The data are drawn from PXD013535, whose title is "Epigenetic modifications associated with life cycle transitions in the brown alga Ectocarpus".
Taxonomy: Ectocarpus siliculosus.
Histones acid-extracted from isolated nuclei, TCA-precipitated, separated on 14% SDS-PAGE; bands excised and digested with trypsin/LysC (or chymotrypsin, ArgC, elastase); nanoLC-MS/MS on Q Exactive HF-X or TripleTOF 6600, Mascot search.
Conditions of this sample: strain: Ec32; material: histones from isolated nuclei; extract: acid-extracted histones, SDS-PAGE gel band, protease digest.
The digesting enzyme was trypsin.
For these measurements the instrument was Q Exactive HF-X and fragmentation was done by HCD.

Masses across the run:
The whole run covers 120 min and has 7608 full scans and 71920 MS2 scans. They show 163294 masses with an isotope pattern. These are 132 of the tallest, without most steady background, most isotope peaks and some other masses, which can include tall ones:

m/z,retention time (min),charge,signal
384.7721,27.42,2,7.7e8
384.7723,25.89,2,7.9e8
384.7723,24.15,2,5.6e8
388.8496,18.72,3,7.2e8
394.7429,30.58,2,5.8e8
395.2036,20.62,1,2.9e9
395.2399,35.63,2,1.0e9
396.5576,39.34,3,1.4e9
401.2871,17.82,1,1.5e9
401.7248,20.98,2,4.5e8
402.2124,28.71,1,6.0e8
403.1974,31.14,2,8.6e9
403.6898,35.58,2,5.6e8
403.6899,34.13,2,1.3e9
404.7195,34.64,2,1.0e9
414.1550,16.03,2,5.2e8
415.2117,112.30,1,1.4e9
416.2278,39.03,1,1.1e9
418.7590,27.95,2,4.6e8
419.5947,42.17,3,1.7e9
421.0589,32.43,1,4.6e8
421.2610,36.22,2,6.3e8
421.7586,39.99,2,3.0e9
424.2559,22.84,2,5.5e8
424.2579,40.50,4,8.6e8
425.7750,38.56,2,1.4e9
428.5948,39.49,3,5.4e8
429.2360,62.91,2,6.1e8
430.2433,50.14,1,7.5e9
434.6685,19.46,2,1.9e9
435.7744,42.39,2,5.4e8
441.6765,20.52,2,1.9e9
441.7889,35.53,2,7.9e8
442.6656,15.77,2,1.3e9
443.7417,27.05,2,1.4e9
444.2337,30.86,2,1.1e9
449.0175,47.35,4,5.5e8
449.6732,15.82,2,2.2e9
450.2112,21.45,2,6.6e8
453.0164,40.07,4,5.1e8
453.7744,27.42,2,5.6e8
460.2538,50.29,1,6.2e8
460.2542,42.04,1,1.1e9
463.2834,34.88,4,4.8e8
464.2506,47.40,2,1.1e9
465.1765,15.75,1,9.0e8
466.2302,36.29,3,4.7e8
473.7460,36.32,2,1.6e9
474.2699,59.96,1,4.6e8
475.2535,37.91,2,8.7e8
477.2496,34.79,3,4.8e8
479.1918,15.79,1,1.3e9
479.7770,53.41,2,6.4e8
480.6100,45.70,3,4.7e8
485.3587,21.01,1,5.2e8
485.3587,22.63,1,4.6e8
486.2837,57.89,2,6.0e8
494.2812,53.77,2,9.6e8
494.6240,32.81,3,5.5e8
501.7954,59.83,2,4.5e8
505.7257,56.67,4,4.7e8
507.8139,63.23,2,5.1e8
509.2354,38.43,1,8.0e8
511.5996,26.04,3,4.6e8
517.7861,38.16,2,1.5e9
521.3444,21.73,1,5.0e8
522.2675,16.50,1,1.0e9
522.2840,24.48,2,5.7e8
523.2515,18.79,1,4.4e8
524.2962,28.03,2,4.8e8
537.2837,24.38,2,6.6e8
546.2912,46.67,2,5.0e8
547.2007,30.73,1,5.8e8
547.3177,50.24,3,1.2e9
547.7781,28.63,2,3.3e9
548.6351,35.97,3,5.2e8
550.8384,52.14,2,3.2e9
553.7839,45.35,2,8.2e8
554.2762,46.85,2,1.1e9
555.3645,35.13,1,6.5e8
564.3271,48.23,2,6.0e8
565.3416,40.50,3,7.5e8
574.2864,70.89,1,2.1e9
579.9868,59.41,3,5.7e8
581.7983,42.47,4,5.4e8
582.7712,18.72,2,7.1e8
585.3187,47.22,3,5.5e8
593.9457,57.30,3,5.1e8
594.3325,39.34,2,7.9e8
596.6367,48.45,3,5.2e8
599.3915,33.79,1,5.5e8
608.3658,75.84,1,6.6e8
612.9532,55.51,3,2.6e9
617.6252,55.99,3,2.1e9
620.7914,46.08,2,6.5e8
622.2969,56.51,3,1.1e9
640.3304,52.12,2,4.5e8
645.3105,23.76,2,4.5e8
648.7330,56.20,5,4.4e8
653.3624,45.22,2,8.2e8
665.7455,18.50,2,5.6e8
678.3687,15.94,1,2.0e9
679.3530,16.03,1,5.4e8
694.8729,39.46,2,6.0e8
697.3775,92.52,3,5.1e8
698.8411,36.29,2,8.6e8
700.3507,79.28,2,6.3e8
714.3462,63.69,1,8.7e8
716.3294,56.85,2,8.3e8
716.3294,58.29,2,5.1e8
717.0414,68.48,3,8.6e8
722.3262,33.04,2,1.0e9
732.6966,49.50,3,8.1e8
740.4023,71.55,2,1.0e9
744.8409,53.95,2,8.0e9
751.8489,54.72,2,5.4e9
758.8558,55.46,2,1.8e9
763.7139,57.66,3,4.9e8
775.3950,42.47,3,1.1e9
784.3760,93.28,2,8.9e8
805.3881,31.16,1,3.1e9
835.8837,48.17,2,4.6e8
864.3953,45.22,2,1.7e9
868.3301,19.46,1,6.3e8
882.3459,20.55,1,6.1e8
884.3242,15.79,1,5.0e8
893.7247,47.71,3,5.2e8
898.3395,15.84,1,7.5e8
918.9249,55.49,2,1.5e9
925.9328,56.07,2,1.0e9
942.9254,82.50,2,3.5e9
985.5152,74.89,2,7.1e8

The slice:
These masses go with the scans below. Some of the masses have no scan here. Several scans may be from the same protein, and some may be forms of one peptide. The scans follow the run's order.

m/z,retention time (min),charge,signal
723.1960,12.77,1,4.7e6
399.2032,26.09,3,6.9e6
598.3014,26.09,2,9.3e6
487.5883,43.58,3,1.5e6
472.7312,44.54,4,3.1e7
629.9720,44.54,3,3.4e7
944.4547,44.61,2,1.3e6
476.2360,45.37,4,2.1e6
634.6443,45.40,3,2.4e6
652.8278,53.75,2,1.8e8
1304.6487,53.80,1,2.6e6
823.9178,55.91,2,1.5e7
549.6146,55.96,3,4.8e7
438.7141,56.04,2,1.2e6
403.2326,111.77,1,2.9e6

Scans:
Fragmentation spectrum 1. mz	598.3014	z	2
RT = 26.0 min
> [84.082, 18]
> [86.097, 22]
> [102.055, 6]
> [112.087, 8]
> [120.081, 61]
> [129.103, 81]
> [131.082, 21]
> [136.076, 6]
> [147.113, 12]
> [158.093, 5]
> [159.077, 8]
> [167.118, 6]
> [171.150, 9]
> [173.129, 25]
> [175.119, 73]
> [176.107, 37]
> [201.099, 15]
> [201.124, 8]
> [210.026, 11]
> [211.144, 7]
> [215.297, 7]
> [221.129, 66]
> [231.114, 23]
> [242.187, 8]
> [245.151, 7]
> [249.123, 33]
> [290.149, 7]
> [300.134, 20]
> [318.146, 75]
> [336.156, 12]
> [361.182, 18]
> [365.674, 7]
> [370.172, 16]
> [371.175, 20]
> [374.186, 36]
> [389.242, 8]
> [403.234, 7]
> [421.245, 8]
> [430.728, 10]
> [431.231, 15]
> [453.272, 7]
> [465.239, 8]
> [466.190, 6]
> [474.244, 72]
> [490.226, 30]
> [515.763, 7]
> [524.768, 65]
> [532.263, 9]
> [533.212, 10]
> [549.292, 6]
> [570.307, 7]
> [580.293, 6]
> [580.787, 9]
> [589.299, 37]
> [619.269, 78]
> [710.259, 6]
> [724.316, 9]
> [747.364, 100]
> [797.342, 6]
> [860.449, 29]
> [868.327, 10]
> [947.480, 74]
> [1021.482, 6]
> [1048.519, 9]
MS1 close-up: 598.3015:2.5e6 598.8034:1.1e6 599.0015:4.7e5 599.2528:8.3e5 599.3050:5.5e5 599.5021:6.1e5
ID: FTSIKEEADR
Certainty: 99%
Close rivals: -
Ions assigned: {"K-NH3 immonium": 84.08, "L/I immonium": 86.10, "E immonium": 102.06, "R-NH3 immonium": 112.09, "F immonium": 120.08, "y1-NH3": 158.09, "int(SI-CO)": 173.13, "y1": 175.12, "int(SI)": 201.12, "a2": 221.13, "b2-H2O": 231.11, "int(IK)": 242.19, "b2": 249.12, "y2": 290.15, "b3-H2O": 318.15, "b3": 336.16, "y3": 361.18, "y6-NH3^2": 365.67, "y6^2": 374.19, "y7^2": 430.73, "b4-H2O": 431.23, "y8-H2O^2": 465.24, "y8^2": 474.24, "y4": 490.23, "y9-H2O^2": 515.76, "y9^2": 524.77, "prec-H2O^2": 589.30, "y5": 619.27, "y6": 747.36, "y7": 860.45, "y8": 947.48, "b9": 1021.48, "y9": 1048.52}

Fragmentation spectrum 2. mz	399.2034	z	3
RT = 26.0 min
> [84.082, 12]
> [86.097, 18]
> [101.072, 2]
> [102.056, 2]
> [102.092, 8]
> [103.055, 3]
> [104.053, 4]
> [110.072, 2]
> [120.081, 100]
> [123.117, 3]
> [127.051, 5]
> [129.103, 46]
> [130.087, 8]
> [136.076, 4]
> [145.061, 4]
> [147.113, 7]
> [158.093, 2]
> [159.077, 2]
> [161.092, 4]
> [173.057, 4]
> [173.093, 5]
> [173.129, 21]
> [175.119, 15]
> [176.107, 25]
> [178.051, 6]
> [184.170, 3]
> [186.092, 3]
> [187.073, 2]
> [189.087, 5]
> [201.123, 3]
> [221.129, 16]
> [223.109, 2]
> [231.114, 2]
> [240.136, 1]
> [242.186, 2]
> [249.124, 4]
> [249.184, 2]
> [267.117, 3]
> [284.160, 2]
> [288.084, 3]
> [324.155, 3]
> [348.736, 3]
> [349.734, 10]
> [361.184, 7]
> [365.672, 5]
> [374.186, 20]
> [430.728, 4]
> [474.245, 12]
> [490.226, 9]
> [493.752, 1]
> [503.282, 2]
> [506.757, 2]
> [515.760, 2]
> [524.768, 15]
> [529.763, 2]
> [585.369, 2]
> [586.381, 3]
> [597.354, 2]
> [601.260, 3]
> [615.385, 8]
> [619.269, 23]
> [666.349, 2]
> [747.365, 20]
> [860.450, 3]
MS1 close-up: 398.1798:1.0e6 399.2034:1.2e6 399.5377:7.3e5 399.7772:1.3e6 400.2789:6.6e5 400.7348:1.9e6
Same neutral mass as scan 1, in a different charge state and at about the same time. Recurring here: that scan's y4, y5, y6, y6^2, y7, y7^2, y8^2 and y9^2.
ID: FTSIKEEADR
Certainty: 99%
Close rivals: -
Ions assigned: {"K-NH3 immonium": 84.08, "L/I immonium": 86.10, "E immonium": 102.06, "F immonium": 120.08, "y1-NH3": 158.09, "int(AD-CO)": 159.08, "int(TS-CO)": 161.09, "int(SI-CO)": 173.13, "y1": 175.12, "int(AD)": 187.07, "int(TS)": 189.09, "int(SI)": 201.12, "a2": 221.13, "b2-H2O": 231.11, "int(IK)": 242.19, "b2": 249.12, "y3": 361.18, "y6-NH3^2": 365.67, "y6^2": 374.19, "y7^2": 430.73, "y8^2": 474.25, "y4": 490.23, "y9-H2O^2": 515.76, "y9^2": 524.77, "y5-H2O": 601.26, "y5": 619.27, "y6": 747.37, "y7": 860.45}

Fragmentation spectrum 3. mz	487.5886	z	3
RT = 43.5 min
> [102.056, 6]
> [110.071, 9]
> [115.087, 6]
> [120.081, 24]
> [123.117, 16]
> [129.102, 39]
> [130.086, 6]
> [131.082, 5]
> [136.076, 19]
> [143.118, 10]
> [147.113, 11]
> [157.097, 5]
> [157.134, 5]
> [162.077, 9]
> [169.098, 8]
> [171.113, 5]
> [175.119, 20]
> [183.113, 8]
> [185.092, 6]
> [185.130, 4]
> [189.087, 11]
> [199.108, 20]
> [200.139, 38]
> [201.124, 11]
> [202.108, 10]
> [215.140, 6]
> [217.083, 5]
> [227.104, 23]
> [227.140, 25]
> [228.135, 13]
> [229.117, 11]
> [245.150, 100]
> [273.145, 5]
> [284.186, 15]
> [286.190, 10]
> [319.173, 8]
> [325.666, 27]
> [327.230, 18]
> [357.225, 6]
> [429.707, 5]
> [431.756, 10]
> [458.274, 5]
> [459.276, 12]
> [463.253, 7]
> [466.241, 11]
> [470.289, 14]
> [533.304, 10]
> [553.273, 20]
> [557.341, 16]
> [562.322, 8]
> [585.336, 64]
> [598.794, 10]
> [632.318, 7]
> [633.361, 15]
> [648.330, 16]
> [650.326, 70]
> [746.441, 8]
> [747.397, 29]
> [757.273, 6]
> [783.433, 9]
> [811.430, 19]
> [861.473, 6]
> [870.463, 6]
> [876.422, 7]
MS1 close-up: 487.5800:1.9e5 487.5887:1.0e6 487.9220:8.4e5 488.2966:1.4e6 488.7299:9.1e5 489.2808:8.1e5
ID: RTVEVPEPSFGSR
Certainty: 99%
Close rivals: -
Ions assigned: {"E immonium": 102.06, "F immonium": 120.08, "y1": 175.12, "y3": 319.17, "y6^2": 325.67, "b3": 357.23, "y8-H2O^2": 429.71, "y4": 466.24, "y5": 553.27, "a5": 557.34, "b5": 585.34, "y6-H2O": 632.32, "y6": 650.33, "a7": 783.43, "b7": 811.43, "y8": 876.42}

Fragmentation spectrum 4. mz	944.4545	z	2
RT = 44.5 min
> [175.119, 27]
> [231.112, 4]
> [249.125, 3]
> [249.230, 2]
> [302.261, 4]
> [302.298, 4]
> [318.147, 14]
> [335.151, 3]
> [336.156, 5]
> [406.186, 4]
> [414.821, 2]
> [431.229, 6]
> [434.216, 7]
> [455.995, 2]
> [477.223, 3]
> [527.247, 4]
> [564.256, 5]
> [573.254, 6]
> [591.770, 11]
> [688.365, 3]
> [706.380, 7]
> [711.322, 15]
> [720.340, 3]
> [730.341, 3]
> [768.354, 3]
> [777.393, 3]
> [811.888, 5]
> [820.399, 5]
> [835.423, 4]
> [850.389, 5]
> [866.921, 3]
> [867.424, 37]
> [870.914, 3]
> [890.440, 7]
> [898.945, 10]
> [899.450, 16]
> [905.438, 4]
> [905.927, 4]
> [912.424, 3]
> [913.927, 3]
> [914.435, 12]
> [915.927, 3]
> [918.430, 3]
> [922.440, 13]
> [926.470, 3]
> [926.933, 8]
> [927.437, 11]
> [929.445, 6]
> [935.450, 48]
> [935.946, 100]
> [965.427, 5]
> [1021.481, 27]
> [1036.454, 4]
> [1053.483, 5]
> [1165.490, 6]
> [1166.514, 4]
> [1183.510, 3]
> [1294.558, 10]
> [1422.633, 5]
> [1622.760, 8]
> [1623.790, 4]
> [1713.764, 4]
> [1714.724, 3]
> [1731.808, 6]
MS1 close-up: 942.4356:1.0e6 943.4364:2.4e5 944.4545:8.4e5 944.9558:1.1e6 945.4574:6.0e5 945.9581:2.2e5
Against scan 2, this peptide measures about 692.31 Da heavier. Shared peaks include that scan's b2 and y1. Moved by the same mass, divided by the ion's charge: scan 2's y3 to 1053.48 (y9 here), y6^2 to 720.34 (y12^2 here), y8^2 to 820.40 (y14^2 here), y9^2 to 870.91 (y15^2 here).
ID: FTSIKEEADRFSAAC[+57.0215]R
Certainty: 99%
Close rivals: -
Ions assigned: {"y1": 175.12, "b2-H2O": 231.11, "b2": 249.13, "b3-H2O": 318.15, "y2": 335.15, "b3": 336.16, "y3": 406.19, "b4-H2O": 431.23, "y4": 477.22, "y9^2": 527.25, "y5": 564.26, "y10^2": 591.77, "b6-H2O": 688.37, "b6": 706.38, "y6": 711.32, "y12^2": 720.34, "y13-NH3^2": 768.35, "b14^2": 777.39, "y14-NH3^2": 811.89, "y14^2": 820.40, "b7": 835.42, "y7-NH3": 850.39, "y7": 867.42, "y15^2": 870.91, "prec-H2O^2": 935.45, "prec-NH3^2": 935.95, "y8-NH3": 965.43, "b9": 1021.48, "y9-NH3": 1036.45, "y9": 1053.48, "y10-NH3": 1165.49, "y11-NH3": 1294.56, "y12-NH3": 1422.63, "y14-NH3": 1622.76, "b15": 1713.76}

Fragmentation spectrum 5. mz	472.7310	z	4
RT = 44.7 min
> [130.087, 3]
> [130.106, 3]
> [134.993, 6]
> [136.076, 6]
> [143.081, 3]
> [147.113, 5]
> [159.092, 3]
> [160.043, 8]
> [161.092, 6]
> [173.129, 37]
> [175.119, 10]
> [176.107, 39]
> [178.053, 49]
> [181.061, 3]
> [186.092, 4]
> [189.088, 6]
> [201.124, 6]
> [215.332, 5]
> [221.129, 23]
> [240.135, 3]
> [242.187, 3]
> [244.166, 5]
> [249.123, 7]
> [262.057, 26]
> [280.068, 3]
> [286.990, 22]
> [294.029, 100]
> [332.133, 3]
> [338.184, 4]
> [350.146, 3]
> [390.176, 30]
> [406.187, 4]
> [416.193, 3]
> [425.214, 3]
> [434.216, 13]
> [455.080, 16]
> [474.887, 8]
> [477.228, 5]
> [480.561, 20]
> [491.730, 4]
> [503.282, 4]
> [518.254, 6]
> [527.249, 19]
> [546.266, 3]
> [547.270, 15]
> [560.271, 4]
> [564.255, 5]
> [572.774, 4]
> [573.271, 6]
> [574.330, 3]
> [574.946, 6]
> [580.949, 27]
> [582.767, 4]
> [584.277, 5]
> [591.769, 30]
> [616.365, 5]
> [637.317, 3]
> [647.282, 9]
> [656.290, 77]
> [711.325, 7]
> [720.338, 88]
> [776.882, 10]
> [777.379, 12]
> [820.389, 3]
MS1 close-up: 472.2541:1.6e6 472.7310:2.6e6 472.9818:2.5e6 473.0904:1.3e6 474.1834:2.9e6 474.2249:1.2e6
Same neutral mass as scan 4, in a different charge state and at about the same time. Recurring here: that scan's y3, y4, y5, y6, y9^2, y10^2, y12^2 and y14^2.
ID: FTSIKEEADRFSAAC[+57.0215]R
Certainty: 99%
Close rivals: -
Ions assigned: {"int(AA)": 143.08, "int(TS-CO)": 161.09, "int(SI-CO)": 173.13, "y1": 175.12, "int(TS)": 189.09, "int(SI)": 201.12, "a2": 221.13, "int(IK)": 242.19, "b2": 249.12, "y3": 406.19, "y7-H2O^2": 425.21, "y7^2": 434.22, "y4": 477.23, "y12^3": 480.56, "y8^2": 491.73, "y13^3": 518.25, "y9^2": 527.25, "y14^3": 547.27, "y5": 564.26, "y15^3": 580.95, "y10-H2O^2": 582.77, "y10^2": 591.77, "y11-H2O^2": 647.28, "y11^2": 656.29, "y6": 711.33, "y12^2": 720.34, "y13^2": 776.88, "b14^2": 777.38, "y14^2": 820.39}

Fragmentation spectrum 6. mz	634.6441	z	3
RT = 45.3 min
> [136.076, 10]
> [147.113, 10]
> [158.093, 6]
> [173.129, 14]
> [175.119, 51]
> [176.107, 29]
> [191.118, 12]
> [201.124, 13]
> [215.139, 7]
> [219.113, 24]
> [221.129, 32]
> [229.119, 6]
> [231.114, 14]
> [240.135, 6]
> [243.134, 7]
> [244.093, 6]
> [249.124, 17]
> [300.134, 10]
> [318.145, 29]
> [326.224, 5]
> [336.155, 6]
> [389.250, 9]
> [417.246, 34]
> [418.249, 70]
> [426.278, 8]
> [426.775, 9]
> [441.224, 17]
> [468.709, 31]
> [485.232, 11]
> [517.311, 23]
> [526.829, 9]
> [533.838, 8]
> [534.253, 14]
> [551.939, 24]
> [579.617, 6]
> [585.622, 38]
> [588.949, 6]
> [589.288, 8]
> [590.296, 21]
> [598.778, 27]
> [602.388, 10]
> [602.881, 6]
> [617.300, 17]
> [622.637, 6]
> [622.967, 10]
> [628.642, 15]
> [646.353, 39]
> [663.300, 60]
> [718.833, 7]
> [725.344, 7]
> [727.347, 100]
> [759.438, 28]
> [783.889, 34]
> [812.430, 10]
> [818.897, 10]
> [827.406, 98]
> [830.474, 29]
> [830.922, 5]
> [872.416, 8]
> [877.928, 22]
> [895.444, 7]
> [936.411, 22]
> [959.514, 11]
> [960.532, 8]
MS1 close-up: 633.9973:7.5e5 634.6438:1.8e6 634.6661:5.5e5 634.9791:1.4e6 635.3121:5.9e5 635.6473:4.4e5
Relative to scan 5, the neutral mass is about 14.02 Da heavier. The peaks in common include scan 5's b2 and y1. Shifted by that mass, divided by the ion's charge: scan 5's y7^2 to 441.22, y9^2 to 534.25, y10^2 to 598.78, y11^2 to 663.30, y12^2 to 727.35.
ID: FTSIKEEADR[+14.0157]FSAAC[+57.0215]R
Certainty: 95%
Close rivals: -
Ions assigned: {"y1-NH3": 158.09, "int(SI-CO)": 173.13, "y1": 175.12, "int(SI)": 201.12, "a2": 221.13, "b2-H2O": 231.11, "b2": 249.12, "b3-H2O": 318.15, "b3": 336.16, "y7^2": 441.22, "y9^2": 534.25, "y14^3": 551.94, "y15^3": 585.62, "y10^2": 598.78, "prec-H2O^3": 628.64, "y11^2": 663.30, "y12-NH3^2": 718.83, "y12^2": 727.35, "y13^2": 783.89, "y14-NH3^2": 818.90, "y14^2": 827.41, "y15^2": 877.93}

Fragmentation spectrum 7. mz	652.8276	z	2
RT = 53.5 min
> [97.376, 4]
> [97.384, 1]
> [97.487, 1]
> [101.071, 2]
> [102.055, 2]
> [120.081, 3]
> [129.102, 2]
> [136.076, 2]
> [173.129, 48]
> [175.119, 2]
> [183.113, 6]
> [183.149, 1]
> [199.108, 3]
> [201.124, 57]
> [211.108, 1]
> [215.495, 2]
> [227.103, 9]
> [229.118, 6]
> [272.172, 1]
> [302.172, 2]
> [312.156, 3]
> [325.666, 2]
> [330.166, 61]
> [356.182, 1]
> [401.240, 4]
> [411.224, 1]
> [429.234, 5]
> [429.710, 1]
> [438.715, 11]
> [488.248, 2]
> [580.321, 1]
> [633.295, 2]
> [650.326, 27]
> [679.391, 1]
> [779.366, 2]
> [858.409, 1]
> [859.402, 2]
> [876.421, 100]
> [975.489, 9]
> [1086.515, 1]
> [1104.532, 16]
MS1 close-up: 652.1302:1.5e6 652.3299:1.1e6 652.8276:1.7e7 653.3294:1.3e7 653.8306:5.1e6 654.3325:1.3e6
Compared with scan 3, the neutral mass is about 156.10 Da lighter. The peaks in common include scan 3's y1, y6, y6^2 and y8. Moved by the same mass: that scan's b3 to 201.12 (b2 here), b5 to 429.23 (b4 here).
ID: TVEVPEPSFGSR
Certainty: 99%
Close rivals: -
Ions assigned: {"E immonium": 102.06, "F immonium": 120.08, "a2": 173.13, "y1": 175.12, "b2-H2O": 183.11, "int(PE-CO)": 199.11, "b2": 201.12, "int(VE-H2O)": 211.11, "int(PE)": 227.10, "int(VE)": 229.12, "a3": 302.17, "b3-H2O": 312.16, "y6^2": 325.67, "b3": 330.17, "a4": 401.24, "b4-H2O": 411.22, "b4": 429.23, "y8-H2O^2": 429.71, "y8^2": 438.72, "y9^2": 488.25, "y6-NH3": 633.30, "y6": 650.33, "y7": 779.37, "y8-H2O": 858.41, "y8-NH3": 859.40, "y8": 876.42, "y9": 975.49, "y10-H2O": 1086.52, "y10": 1104.53}

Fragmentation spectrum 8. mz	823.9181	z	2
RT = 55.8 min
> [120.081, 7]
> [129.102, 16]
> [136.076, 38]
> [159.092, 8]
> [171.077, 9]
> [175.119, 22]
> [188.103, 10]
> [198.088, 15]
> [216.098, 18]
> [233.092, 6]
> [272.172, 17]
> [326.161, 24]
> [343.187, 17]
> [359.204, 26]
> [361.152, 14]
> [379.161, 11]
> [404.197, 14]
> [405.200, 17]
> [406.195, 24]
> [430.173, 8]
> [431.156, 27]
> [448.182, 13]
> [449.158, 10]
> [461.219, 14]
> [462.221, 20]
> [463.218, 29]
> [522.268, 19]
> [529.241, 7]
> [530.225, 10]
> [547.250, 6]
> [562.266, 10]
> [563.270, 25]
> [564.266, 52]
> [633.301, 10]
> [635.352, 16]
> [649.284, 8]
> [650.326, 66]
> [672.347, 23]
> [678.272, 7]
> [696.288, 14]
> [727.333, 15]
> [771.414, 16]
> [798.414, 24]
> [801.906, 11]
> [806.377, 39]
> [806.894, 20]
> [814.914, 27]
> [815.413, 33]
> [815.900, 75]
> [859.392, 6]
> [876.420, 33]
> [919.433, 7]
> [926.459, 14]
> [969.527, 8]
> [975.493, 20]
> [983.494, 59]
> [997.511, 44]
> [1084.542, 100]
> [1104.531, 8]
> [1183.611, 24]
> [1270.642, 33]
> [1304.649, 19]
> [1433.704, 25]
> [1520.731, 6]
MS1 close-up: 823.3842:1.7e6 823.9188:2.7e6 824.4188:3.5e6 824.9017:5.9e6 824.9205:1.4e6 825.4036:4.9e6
Relative to scan 3, the neutral mass is about 186.08 Da heavier. Recurring here: scan 3's y1, y6 and y8. Moved by the same mass: that scan's b5 to 771.41 (b6 here), b7 to 997.51 (b8 here).
ID: WRTVEVPEPSFGSR
Certainty: 90%
Close rivals: -
Ions assigned: {"F immonium": 120.08, "W immonium": 159.09, "y1": 175.12, "b2-NH3": 326.16, "b2": 343.19, "int(SFGS)": 379.16, "y6-NH3": 633.30, "y6": 650.33, "b5": 672.35, "b6": 771.41, "prec-H2O^2": 814.91, "prec-NH3^2": 815.41, "y8-NH3": 859.39, "y8": 876.42, "y9": 975.49, "b8": 997.51, "y10": 1104.53, "y12": 1304.65}

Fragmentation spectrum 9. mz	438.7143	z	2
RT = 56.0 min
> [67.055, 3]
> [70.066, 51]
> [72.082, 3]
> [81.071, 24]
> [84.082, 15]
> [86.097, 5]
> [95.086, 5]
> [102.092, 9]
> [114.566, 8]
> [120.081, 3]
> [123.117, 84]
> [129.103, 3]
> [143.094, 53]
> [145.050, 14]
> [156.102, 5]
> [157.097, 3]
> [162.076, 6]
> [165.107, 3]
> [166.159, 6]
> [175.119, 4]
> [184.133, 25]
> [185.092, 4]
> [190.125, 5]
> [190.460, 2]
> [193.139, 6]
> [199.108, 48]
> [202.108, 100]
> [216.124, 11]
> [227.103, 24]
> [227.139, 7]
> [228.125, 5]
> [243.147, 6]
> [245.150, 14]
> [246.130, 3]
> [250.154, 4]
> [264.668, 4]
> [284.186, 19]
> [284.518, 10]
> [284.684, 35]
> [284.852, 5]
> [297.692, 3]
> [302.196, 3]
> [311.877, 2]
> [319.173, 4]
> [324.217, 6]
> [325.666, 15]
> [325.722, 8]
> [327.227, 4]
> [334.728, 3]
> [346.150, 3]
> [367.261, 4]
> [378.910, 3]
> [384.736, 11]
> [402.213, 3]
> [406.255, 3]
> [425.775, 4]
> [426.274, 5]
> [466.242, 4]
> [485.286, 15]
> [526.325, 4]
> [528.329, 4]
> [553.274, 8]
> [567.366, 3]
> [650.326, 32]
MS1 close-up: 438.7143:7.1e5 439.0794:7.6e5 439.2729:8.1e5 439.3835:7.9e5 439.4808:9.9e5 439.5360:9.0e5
Against scan 7, the neutral mass is about 428.23 Da lighter. The peaks in common include scan 7's y1, y6 and y6^2.
ID: PEPSFGSR
Certainty: 70%
Close rivals: -
Ions assigned: {"P immonium": 70.07, "F immonium": 120.08, "y1": 175.12, "a2": 199.11, "b2": 227.10, "y3": 319.17, "y6^2": 325.67, "y4": 466.24, "y5": 553.27, "y6": 650.33}

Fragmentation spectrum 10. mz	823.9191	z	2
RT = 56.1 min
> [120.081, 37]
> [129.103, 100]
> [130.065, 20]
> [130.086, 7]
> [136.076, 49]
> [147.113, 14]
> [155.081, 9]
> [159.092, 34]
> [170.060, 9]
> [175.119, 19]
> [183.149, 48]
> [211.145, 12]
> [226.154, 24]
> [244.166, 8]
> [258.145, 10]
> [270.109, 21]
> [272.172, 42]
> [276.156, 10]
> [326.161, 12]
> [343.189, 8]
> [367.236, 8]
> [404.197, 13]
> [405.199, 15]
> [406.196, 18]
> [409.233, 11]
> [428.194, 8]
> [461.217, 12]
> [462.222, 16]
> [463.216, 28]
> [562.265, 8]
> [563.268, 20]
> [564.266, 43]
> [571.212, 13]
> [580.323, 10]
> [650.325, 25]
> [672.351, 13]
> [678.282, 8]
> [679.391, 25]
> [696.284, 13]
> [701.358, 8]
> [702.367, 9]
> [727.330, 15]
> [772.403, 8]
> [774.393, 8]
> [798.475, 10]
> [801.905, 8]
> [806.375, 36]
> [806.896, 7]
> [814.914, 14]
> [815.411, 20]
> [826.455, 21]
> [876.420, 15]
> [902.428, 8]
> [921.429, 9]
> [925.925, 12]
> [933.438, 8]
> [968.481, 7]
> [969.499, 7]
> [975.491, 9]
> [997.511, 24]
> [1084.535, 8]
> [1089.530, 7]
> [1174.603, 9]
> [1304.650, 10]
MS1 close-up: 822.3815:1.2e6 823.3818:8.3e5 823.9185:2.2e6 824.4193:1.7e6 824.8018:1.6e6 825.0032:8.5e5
Same precursor as scan 8 and at about the same time. The peaks in common include that scan's b2, b5, b8, y1, y6, y8, y9 and y12.
ID: WRTVEVPEPSFGSR
Certainty: 80%
Close rivals: -
Ions assigned: {"F immonium": 120.08, "W immonium": 159.09, "y1": 175.12, "b2-NH3": 326.16, "b2": 343.19, "y6": 650.33, "b5": 672.35, "prec-H2O^2": 814.91, "prec-NH3^2": 815.41, "y8": 876.42, "y9": 975.49, "b8": 997.51, "y12": 1304.65}

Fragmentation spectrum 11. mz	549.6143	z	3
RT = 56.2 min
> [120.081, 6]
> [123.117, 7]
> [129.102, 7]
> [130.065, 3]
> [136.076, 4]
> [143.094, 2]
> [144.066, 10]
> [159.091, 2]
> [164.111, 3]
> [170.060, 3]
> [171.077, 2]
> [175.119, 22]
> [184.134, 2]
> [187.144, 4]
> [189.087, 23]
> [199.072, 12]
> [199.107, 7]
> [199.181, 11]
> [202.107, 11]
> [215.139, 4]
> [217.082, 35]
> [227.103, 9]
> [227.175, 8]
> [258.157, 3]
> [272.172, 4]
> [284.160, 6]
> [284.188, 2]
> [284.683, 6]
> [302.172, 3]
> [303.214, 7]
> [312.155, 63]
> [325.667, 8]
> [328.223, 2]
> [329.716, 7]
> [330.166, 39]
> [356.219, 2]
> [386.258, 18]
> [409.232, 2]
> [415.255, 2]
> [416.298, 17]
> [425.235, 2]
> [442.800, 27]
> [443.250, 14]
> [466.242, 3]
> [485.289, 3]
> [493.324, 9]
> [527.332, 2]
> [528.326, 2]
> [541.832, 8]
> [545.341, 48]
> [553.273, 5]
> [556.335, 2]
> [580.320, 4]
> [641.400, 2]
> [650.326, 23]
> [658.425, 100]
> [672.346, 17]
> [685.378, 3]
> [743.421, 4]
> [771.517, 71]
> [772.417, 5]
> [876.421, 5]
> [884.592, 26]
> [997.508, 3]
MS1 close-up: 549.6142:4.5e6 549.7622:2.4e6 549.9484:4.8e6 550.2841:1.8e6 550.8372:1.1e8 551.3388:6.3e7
The same neutral mass as scan 8, at another charge and at about the same time. Recurring here: scan 8's b5, b8, y1, y6 and y8.
ID: WRTVEVPEPSFGSR
Certainty: 85%
Close rivals: -
Ions assigned: {"F immonium": 120.08, "W immonium": 159.09, "y1": 175.12, "y6^2": 325.67, "y4": 466.24, "y5": 553.27, "y6": 650.33, "b5": 672.35, "y8": 876.42, "b8": 997.51}

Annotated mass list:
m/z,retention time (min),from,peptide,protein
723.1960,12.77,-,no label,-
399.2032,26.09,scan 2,FTSIKEEADR,Adhesin domain-containing protein (D8LJ91)
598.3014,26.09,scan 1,FTSIKEEADR,Adhesin domain-containing protein (D8LJ91)
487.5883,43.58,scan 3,RTVEVPEPSFGSR,Adhesin domain-containing protein (D8LJ91)
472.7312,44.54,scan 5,FTSIKEEADRFSAAC[+57.0215]R,Adhesin domain-containing protein (D8LJ91)
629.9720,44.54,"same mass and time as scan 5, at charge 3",FTSIKEEADRFSAAC[+57.0215]R,Adhesin domain-containing protein (D8LJ91)
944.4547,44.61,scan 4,FTSIKEEADRFSAAC[+57.0215]R,Adhesin domain-containing protein (D8LJ91)
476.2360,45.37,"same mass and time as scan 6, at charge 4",FTSIKEEADR[+14.0157]FSAAC[+57.0215]R,Adhesin domain-containing protein (D8LJ91)
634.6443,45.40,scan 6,FTSIKEEADR[+14.0157]FSAAC[+57.0215]R,Adhesin domain-containing protein (D8LJ91)
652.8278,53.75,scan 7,TVEVPEPSFGSR,Adhesin domain-containing protein (D8LJ91)
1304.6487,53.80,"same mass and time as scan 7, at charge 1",TVEVPEPSFGSR,Adhesin domain-containing protein (D8LJ91)
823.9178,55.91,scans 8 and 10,WRTVEVPEPSFGSR,Adhesin domain-containing protein (D8LJ91)
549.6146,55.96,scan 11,WRTVEVPEPSFGSR,Adhesin domain-containing protein (D8LJ91)
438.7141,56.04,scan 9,PEPSFGSR (uncertain),"Adhesin domain-containing protein (D8LJ91), if the peptide is right"
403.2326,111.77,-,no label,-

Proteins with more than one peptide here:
- Scans 1, 2, 3, 4, 5, 6, 7, 8 and 11: 5 peptides of Adhesin domain-containing protein (Esi_0024_0144, D8LJ91). These scans cover residues 17-46 of its 292 residues. Scans 9 and 10 may belong here too.